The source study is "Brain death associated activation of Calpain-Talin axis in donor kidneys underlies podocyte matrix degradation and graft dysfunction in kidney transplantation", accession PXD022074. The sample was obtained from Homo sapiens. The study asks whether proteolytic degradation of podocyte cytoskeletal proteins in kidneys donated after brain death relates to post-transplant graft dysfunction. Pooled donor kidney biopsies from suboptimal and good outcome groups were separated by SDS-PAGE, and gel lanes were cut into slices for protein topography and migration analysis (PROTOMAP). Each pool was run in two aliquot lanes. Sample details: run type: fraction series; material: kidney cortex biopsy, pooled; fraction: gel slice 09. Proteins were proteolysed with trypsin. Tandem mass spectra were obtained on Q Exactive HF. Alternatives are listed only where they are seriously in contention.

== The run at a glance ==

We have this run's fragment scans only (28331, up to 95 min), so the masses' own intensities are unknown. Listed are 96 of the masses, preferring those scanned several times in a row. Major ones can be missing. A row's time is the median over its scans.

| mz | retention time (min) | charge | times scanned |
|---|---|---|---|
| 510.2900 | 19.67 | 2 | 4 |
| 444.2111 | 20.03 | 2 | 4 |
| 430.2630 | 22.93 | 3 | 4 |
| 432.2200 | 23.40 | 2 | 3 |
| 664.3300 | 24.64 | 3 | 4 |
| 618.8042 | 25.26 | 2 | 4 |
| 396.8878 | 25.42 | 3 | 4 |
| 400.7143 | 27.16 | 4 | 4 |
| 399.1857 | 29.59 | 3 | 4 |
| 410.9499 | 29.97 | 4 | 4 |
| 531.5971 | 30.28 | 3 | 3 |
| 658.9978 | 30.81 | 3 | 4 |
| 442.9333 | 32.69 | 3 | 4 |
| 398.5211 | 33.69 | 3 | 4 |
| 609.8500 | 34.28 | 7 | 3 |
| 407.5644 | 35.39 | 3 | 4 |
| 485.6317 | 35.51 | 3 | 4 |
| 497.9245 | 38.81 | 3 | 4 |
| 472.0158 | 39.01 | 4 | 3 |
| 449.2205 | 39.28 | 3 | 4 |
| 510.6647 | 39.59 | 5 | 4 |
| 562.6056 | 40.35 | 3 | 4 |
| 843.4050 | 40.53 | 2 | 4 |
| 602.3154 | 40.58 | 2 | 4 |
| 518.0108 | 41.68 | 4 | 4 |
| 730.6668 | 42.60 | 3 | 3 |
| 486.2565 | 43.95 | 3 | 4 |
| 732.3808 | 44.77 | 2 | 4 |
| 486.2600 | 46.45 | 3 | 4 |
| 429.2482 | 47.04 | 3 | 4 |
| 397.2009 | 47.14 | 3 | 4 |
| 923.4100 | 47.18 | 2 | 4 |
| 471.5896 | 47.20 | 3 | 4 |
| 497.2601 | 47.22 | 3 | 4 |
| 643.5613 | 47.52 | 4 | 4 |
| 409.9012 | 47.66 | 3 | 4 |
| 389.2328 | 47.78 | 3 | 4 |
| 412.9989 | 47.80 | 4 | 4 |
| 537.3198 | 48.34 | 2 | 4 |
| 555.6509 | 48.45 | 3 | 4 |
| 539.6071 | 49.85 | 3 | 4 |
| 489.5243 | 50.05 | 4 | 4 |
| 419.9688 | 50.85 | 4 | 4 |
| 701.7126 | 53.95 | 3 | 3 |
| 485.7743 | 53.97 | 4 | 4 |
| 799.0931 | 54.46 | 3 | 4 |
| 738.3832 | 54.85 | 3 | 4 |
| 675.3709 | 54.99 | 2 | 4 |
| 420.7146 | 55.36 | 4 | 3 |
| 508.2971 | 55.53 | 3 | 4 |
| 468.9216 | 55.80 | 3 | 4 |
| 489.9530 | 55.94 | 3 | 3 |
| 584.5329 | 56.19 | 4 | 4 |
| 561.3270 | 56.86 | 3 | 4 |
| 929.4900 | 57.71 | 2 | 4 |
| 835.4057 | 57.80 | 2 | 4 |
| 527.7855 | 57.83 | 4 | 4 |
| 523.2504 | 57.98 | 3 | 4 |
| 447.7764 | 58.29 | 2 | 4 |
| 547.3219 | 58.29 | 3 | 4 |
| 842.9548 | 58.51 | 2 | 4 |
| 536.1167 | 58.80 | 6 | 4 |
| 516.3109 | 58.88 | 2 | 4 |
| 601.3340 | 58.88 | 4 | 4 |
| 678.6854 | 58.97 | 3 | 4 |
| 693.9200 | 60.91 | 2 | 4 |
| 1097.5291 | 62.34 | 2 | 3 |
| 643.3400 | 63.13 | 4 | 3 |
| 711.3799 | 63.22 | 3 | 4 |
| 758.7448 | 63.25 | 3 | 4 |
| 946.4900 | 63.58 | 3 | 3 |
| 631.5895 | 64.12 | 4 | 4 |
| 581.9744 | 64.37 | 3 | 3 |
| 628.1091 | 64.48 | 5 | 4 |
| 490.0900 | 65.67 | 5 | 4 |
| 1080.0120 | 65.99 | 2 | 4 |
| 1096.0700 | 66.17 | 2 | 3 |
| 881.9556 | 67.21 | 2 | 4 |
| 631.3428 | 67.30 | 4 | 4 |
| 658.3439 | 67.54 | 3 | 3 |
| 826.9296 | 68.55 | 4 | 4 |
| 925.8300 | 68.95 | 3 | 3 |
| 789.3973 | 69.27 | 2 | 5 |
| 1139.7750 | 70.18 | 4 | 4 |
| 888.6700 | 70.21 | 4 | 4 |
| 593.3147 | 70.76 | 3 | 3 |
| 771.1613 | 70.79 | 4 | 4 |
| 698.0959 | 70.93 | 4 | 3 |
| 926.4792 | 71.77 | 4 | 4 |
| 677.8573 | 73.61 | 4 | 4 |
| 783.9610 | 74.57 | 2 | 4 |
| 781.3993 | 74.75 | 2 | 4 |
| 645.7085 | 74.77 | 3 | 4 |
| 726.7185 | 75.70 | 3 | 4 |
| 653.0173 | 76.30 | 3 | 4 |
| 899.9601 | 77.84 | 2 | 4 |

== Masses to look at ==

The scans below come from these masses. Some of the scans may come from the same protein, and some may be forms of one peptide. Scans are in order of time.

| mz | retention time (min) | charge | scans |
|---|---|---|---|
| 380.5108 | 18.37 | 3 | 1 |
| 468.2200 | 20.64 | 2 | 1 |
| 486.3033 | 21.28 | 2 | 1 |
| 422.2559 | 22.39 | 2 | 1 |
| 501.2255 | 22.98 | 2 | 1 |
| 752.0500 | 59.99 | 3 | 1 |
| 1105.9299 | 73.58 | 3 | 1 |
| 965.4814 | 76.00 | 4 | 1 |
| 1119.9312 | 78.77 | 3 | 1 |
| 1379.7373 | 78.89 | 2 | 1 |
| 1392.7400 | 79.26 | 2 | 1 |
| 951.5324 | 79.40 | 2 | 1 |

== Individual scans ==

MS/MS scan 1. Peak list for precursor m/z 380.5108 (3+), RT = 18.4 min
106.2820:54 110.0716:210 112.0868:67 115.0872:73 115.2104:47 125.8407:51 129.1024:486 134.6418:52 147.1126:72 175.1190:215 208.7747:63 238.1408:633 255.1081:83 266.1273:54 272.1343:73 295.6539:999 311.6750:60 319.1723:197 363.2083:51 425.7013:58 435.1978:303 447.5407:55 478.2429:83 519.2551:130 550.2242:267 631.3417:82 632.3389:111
Rank 1: DRYDDRGSR
Estimated confidence: secure
Peak identities:
- 175.1190: y(1)
- 319.1723: y(3)
- 238.1408: y(4)++
- 295.6539: y(5)++
- 272.1343: b(2)
- 435.1978: b(3)
- 550.2242: b(4)
- 255.1081: b(2)-NH3
- 112.0868: Imm-R-NH3

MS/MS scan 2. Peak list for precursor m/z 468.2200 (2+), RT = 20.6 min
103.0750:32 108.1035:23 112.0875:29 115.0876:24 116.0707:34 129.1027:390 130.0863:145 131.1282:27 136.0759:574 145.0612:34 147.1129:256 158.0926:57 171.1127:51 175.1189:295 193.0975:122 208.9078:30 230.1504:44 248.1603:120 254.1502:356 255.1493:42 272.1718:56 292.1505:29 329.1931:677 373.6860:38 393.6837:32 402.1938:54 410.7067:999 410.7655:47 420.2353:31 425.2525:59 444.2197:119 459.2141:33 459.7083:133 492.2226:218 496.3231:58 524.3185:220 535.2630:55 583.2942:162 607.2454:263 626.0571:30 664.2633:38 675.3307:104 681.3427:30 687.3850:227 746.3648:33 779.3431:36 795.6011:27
Rank 1: DGYRDGPR
Estimated confidence: secure
Peak identities:
- 175.1189: y(1)
- 272.1718: y(2)
- 329.1931: y(3)
- 444.2197: y(4)
- 410.7067: y(7)++
- 492.2226: b(4)
- 607.2454: b(5)
- 664.2633: b(6)
- 158.0926: y(1)-NH3
- 583.2942: y(5)-NH3
- 292.1505: y(5)-NH3++
- 746.3648: y(6)-NH3
- 373.6860: y(6)-NH3++
- 402.1938: y(7)-NH3++
- 145.0612: a(2)
- 459.2141: precursor-H2O++
- 459.7083: precursor-NH3++
- 112.0875: Imm-R-NH3
- 136.0759: Imm-Y

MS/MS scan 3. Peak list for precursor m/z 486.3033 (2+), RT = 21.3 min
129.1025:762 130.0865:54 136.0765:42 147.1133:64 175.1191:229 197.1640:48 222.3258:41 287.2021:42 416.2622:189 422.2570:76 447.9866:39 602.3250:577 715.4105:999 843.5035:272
Rank 1: KKLGEAAVR
Estimated confidence: secure
Peak identities:
- 175.1191: y(1)
- 416.2622: y(4)
- 602.3250: y(6)
- 715.4105: y(7)
- 843.5035: y(8)
- 422.2570: y(8)++

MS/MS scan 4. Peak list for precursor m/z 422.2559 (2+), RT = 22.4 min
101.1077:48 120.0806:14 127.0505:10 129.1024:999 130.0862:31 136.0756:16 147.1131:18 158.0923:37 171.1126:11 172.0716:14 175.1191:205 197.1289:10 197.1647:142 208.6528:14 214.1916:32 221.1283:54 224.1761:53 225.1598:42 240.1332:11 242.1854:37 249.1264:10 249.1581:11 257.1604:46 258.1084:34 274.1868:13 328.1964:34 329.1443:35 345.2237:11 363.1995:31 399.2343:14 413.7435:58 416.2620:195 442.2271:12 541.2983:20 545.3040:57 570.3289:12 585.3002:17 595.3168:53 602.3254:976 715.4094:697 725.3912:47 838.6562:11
Relative to scan 3, this peptide measures about 128.09 Da lighter. Recurring here: that scan's y(1), y(4), y(6) and y(7).
Rank 1: KLGEAAVR
Estimated confidence: secure
Peak identities:
- 175.1191: y(1)
- 274.1868: y(2)
- 345.2237: y(3)
- 416.2620: y(4)
- 545.3040: y(5)
- 602.3254: y(6)
- 715.4094: y(7)
- 242.1854: b(2)
- 570.3289: b(6)
- 158.0923: y(1)-NH3
- 257.1604: y(2)-NH3
- 328.1964: y(3)-NH3
- 399.2343: y(4)-NH3
- 585.3002: y(6)-NH3
- 224.1761: b(2)-H2O
- 225.1598: b(2)-NH3
- 101.1077: a(1)
- 214.1916: a(2)
- 413.7435: precursor-NH3++
- 171.1126: internal LG
- 258.1084: internal GEA
- 329.1443: internal GEAA

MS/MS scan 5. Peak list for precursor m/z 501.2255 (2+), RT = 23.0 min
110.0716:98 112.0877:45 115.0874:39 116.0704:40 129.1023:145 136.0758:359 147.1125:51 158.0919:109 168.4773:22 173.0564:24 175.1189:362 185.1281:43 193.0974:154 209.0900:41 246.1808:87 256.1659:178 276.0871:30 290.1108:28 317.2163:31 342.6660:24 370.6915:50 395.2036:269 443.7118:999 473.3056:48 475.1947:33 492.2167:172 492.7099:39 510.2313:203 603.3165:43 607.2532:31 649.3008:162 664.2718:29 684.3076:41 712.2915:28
Rank 1: DGYRDGYR
Estimated confidence: secure
Peak identities:
- 175.1189: y(1)
- 395.2036: y(3)
- 510.2313: y(4)
- 443.7118: y(7)++
- 173.0564: b(2)
- 492.2167: b(4)
- 607.2532: b(5)
- 664.2718: b(6)
- 158.0919: y(1)-NH3
- 649.3008: y(5)-NH3
- 475.1947: b(4)-NH3
- 492.7099: precursor-NH3++
- 112.0877: Imm-R-NH3
- 136.0758: Imm-Y

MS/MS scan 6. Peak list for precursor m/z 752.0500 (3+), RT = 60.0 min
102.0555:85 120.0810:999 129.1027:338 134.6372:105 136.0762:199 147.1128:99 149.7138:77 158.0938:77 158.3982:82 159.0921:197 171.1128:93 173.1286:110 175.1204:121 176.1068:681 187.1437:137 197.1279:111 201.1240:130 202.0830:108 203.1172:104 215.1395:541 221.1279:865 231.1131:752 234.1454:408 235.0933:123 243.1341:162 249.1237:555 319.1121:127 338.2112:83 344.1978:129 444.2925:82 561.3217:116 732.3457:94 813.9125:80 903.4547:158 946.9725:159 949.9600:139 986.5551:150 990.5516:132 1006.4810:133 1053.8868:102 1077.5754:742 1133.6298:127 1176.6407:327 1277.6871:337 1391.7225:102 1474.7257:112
Rank 1: FTLSGGNWNTVSETAKDLVSK
Estimated confidence: secure
Peak identities:
- 147.1128: y(1)
- 234.1454: y(2)
- 561.3217: y(5)
- 990.5516: y(9)
- 1077.5754: y(10)
- 1176.6407: y(11)
- 1277.6871: y(12)
- 1391.7225: y(13)
- 903.4547: y(17)++
- 946.9725: y(18)++
- 249.1237: b(2)
- 129.1027: y(1)-H2O
- 215.1395: y(4)-NH3++
- 231.1131: b(2)-H2O
- 344.1978: b(3)-H2O
- 221.1279: a(2)
- 173.1286: internal LS-CO
- 201.1240: internal LS
- 202.0830: internal SGG
- 102.0555: Imm-E
- 120.0810: Imm-F
- 159.0921: Imm-W

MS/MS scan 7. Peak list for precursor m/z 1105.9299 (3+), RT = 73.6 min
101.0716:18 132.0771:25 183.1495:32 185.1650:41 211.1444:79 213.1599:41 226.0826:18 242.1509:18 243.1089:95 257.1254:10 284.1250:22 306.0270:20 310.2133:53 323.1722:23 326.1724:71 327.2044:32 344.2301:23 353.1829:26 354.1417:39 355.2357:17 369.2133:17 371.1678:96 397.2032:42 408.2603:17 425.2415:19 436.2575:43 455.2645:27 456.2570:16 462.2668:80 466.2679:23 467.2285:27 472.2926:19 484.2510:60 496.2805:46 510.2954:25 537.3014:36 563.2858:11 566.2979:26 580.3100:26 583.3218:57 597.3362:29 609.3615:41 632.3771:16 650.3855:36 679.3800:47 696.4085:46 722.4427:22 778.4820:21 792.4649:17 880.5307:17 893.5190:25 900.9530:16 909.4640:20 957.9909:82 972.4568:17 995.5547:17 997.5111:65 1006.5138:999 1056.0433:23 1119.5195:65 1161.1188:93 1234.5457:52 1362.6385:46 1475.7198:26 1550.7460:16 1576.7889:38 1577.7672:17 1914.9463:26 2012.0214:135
Rank 1: LVNQQLLADPLVPPQLTIKDFYMTDSISR
Estimated confidence: secure
Peak identities:
- 462.2668: y(4)
- 972.4568: y(8)
- 1119.5195: y(9)
- 1234.5457: y(10)
- 1362.6385: y(11)
- 1475.7198: y(12)
- 1576.7889: y(13)
- 909.4640: y(15)++
- 1914.9463: y(16)
- 957.9909: y(16)++
- 2012.0214: y(17)
- 1006.5138: y(17)++
- 1056.0433: y(18)++
- 1161.1188: y(20)++
- 213.1599: b(2)
- 327.2044: b(3)
- 455.2645: b(4)
- 583.3218: b(5)
- 696.4085: b(6)
- 880.5307: b(8)
- 995.5547: b(9)
- 900.9530: y(15)-NH3++
- 997.5111: y(17)-H2O++
- 566.2979: b(5)-NH3
- 679.3800: b(6)-NH3
- 792.4649: b(7)-NH3
- 185.1650: a(2)
- 183.1495: internal PL-CO
- 211.1444: internal PL
- 242.1509: internal QL
- 243.1089: internal NQ
- 257.1254: internal QQ
- 284.1250: internal ADP
- 310.2133: internal PLV
- 323.1722: internal PPQ
- 326.1724: internal DPL
- 355.2357: internal QLL
- 371.1678: internal NQQ
- 425.2415: internal DPLV
- 436.2575: internal PPQL
- 484.2510: internal NQQL
- 537.3014: internal PPQLT
- 632.3771: internal PLVPPQ
- 650.3855: internal PPQLTI
- 101.0716: Imm-Q

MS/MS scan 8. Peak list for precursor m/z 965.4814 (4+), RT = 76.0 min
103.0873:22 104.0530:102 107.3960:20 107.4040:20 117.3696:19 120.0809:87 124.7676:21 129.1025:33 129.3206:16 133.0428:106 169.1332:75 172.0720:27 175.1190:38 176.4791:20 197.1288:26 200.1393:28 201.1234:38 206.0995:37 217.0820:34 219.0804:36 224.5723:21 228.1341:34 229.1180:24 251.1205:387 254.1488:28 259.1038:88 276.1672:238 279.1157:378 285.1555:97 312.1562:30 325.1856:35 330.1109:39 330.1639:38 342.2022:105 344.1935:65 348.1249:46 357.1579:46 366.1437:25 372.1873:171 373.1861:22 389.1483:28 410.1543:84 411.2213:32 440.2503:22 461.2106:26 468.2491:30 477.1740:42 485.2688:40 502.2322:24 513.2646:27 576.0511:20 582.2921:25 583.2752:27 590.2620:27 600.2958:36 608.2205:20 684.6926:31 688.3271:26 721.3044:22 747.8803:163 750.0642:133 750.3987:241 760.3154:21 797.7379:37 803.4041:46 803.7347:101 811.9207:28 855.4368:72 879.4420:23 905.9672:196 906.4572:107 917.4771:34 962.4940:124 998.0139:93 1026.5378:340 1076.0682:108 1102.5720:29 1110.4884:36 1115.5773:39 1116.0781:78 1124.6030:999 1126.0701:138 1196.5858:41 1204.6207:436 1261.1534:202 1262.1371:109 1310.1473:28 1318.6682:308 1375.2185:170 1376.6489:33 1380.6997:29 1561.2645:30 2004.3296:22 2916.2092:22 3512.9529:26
Rank 1: MFMSELSGNIIDIC[Carbamidomethyl]PVGALTSKPYAFTARPWETR
Estimated confidence: secure
Peak identities:
- 175.1190: y(1)
- 276.1672: y(2)
- 582.2921: y(9)++
- 747.8803: y(12)++
- 811.9207: y(13)++
- 855.4368: y(14)++
- 905.9672: y(15)++
- 962.4940: y(16)++
- 998.0139: y(17)++
- 1026.5378: y(18)++
- 684.6926: y(18)+++
- 1076.0682: y(19)++
- 1124.6030: y(20)++
- 750.0642: y(20)+++
- 1204.6207: y(21)++
- 803.4041: y(21)+++
- 1261.1534: y(22)++
- 1318.6682: y(23)++
- 879.4420: y(23)+++
- 1375.2185: y(24)++
- 279.1157: b(2)
- 410.1543: b(3)
- 1110.4884: b(10)
- 1115.5773: y(20)-H2O++
- 1116.0781: y(20)-NH3++
- 1310.1473: y(23)-NH3++
- 608.2205: b(5)-H2O
- 721.3044: b(6)-H2O
- 251.1205: a(2)
- 169.1332: internal PV-CO
- 172.0720: internal GN
- 197.1288: internal PV
- 200.1393: internal NI-CO
- 201.1234: internal LS
- 217.0820: internal SE
- 219.0804: internal MS
- 228.1341: internal NI
- 229.1180: internal ID
- 254.1488: internal PVG
- 259.1038: internal SGN
- 285.1555: internal GNI
- 312.1562: internal SEL-H2O
- 325.1856: internal PVGA
- 330.1639: internal SEL
- 342.2022: internal IID
- 357.1579: internal C[Carbamidomethyl]PV
- 372.1873: internal LSGN
- 389.1483: internal DIC[Carbamidomethyl]
- 502.2322: internal IDIC[Carbamidomethyl]
- 104.0530: Imm-M
- 120.0809: Imm-F
- 133.0428: Imm-C(cam)
- 750.3987: y(20)+++ 13C
- 803.7347: y(21)+++ 13C

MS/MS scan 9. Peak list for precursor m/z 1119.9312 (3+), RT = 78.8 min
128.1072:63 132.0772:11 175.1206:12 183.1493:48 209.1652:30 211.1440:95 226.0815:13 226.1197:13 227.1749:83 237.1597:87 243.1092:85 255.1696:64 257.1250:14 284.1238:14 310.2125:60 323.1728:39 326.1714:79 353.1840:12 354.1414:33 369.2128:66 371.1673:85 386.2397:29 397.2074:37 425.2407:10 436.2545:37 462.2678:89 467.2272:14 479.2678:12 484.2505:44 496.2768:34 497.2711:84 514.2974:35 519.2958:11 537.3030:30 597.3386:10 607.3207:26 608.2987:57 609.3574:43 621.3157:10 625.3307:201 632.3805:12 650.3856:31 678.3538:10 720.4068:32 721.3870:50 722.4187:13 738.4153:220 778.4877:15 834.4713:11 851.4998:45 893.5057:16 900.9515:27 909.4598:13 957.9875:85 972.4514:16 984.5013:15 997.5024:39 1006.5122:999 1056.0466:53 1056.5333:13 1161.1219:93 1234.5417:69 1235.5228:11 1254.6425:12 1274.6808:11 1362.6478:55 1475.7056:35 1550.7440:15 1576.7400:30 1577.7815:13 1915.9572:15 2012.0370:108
Against scan 7, this peptide measures about 42.00 Da heavier. Recurring here: that scan's y(11), y(12), y(15)++, y(16)++, y(17), y(17)++, y(18)++ and y(20)++. Moved by the same mass: scan 7's b(2) to 255.1696, b(3) to 369.2128, b(4) to 497.2711, b(5) to 625.3307, b(6) to 738.4153.
Rank 1: [Acetyl]-LVNQQLLADPLVPPQLTIKDFYMTDSISR
Estimated confidence: probable
Peak identities:
- 175.1206: y(1)
- 462.2678: y(4)
- 678.3538: y(6)
- 972.4514: y(8)
- 1234.5417: y(10)
- 1362.6478: y(11)
- 1475.7056: y(12)
- 909.4598: y(15)++
- 957.9875: y(16)++
- 2012.0370: y(17)
- 1006.5122: y(17)++
- 1056.0466: y(18)++
- 1161.1219: y(20)++
- 255.1696: b(2)
- 369.2128: b(3)
- 497.2711: b(4)
- 625.3307: b(5)
- 738.4153: b(6)
- 851.4998: b(7)
- 900.9515: y(15)-NH3++
- 997.5024: y(17)-H2O++
- 237.1597: b(2)-H2O
- 479.2678: b(4)-H2O
- 607.3207: b(5)-H2O
- 608.2987: b(5)-NH3
- 720.4068: b(6)-H2O
- 721.3870: b(6)-NH3
- 834.4713: b(7)-NH3
- 128.1072: a(1)
- 227.1749: a(2)
- 597.3386: a(5)
- 183.1493: internal PL-CO
- 211.1440: internal PL
- 226.1197: internal PQ
- 243.1092: internal NQ
- 257.1250: internal QQ
- 284.1238: internal ADP
- 310.2125: internal PLV
- 323.1728: internal PPQ
- 326.1714: internal DPL
- 371.1673: internal NQQ
- 397.2074: internal LADP
- 425.2407: internal DPLV
- 436.2545: internal PPQL
- 484.2505: internal NQQL
- 537.3030: internal PPQLT
- 632.3805: internal PLVPPQ
- 650.3856: internal PPQLTI

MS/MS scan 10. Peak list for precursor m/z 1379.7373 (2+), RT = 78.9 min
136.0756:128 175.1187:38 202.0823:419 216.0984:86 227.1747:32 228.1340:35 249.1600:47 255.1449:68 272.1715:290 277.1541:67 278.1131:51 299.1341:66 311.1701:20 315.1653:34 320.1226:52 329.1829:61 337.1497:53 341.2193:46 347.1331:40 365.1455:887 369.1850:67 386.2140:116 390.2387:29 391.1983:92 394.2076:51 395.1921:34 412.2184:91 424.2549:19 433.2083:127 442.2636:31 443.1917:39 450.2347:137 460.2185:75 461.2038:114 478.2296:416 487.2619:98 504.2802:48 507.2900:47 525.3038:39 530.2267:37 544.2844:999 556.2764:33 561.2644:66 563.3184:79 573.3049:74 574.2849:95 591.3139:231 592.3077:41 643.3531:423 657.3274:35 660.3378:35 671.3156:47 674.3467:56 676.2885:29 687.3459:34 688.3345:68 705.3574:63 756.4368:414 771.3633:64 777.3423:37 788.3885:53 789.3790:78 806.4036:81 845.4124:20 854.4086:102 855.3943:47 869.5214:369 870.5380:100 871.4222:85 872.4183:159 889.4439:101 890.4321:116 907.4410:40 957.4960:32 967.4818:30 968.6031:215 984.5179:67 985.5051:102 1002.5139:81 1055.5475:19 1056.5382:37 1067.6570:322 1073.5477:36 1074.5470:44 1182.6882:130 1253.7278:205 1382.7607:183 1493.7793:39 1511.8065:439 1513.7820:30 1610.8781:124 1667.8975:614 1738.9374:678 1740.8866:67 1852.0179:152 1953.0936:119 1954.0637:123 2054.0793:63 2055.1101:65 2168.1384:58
Rank 1: SNYLLNTTIAGVEEADVVLLVGTNPR
Estimated confidence: secure
Peak identities:
- 175.1187: y(1)
- 272.1715: y(2)
- 386.2140: y(3)
- 487.2619: y(4)
- 544.2844: y(5)
- 643.3531: y(6)
- 756.4368: y(7)
- 869.5214: y(8)
- 1067.6570: y(10)
- 1182.6882: y(11)
- 1253.7278: y(12)
- 1382.7607: y(13)
- 1511.8065: y(14)
- 1610.8781: y(15)
- 1667.8975: y(16)
- 1738.9374: y(17)
- 1852.0179: y(18)
- 2168.1384: y(21)
- 202.0823: b(2)
- 365.1455: b(3)
- 478.2296: b(4)
- 591.3139: b(5)
- 705.3574: b(6)
- 806.4036: b(7)
- 255.1449: y(2)-NH3
- 369.1850: y(3)-NH3
- 347.1331: b(3)-H2O
- 460.2185: b(4)-H2O
- 461.2038: b(4)-NH3
- 573.3049: b(5)-H2O
- 574.2849: b(5)-NH3
- 687.3459: b(6)-H2O
- 688.3345: b(6)-NH3
- 788.3885: b(7)-H2O
- 789.3790: b(7)-NH3
- 889.4439: b(8)-H2O
- 890.4321: b(8)-NH3
- 1074.5470: b(10)-NH3
- 337.1497: a(3)
- 450.2347: a(4)
- 563.3184: a(5)
- 216.0984: internal NT
- 227.1747: internal LL
- 228.1340: internal LN
- 249.1600: internal YL-CO
- 277.1541: internal YL
- 278.1131: internal NY
- 311.1701: internal LNT-H2O
- 329.1829: internal LNT
- 341.2193: internal LLN
- 390.2387: internal YLL
- 391.1983: internal NYL
- 442.2636: internal LLNT
- 504.2802: internal NYLL
- 136.0756: Imm-Y

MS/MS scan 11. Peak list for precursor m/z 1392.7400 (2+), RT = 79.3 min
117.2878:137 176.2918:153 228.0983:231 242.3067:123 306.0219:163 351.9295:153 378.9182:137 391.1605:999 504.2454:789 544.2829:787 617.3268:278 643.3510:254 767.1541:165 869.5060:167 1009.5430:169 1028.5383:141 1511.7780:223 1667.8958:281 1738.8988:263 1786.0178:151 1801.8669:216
Rank 1: [Delta:H(2)C(2)]-SNYLLNTTIAGVEEADVVLLVGTNPR
Estimated confidence: uncertain
Peak identities:
- 544.2829: y(5)
- 643.3510: y(6)
- 869.5060: y(8)
- 1667.8958: y(16)
- 228.0983: b(2)
- 391.1605: b(3)
- 504.2454: b(4)
- 617.3268: b(5)
- 1028.5383: b(9)-H2O

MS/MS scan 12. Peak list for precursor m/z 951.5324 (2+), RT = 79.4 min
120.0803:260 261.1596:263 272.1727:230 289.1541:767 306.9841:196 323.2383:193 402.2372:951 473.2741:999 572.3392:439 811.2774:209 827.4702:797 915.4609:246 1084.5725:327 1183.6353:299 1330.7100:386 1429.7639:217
Rank 1: [Acetyl]-VFLAVFVEQPTPFLPR
Estimated confidence: probable
Peak identities:
- 272.1727: y(2)
- 827.4702: y(7)
- 1084.5725: y(9)
- 1183.6353: y(10)
- 1330.7100: y(11)
- 1429.7639: y(12)
- 289.1541: b(2)
- 402.2372: b(3)
- 473.2741: b(4)
- 572.3392: b(5)
- 261.1596: a(2)
- 120.0803: Imm-F

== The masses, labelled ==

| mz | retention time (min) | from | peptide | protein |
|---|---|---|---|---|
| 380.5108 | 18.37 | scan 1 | DRYDDRGSR | EIF4B |
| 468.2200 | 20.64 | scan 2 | DGYRDGPR | EIF4B |
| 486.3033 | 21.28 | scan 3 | KKLGEAAVR | MCCC1 |
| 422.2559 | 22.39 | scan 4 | KLGEAAVR | MCCC1 |
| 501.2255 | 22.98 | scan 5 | DGYRDGYR | EIF4B |
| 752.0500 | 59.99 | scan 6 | FTLSGGNWNTVSETAKDLVSK | RPS6KA1 |
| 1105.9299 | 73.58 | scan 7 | LVNQQLLADPLVPPQLTIKDFYMTDSISR | NDUFS1 |
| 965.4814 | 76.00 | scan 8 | MFMSELSGNIIDIC[Carbamidomethyl]PVGALTSKPYAFTARPWETR | NDUFS1 |
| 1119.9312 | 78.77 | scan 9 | [Acetyl]-LVNQQLLADPLVPPQLTIKDFYMTDSISR | NDUFS1 |
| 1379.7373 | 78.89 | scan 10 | SNYLLNTTIAGVEEADVVLLVGTNPR | NDUFS1 |
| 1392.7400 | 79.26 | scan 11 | [Delta:H(2)C(2)]-SNYLLNTTIAGVEEADVVLLVGTNPR (only a guess) | NDUFS1, if the peptide is right |
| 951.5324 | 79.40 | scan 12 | [Acetyl]-VFLAVFVEQPTPFLPR | PLOD3 |

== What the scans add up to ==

- Scans 1, 2 and 5: 3 peptides of Eukaryotic translation initiation factor 4B (EIF4B, P23588). These scans cover residues 235-246 and 256-264 of its 611 residues.
- Scans 3 and 4: 2 peptides of Methylcrotonoyl-CoA carboxylase subunit alpha, mitochondrial (MCCC1, Q96RQ3). These scans cover residues 300-308 of its 725 residues.
- Scans 7, 8, 9 and 10: 3 peptides of NADH-ubiquinone oxidoreductase 75 kDa subunit, mitochondrial (NDUFS1, P28331). These scans cover residues 213-246, 383-408 and 674-702 of its 727 residues. Scan 11 may belong here too.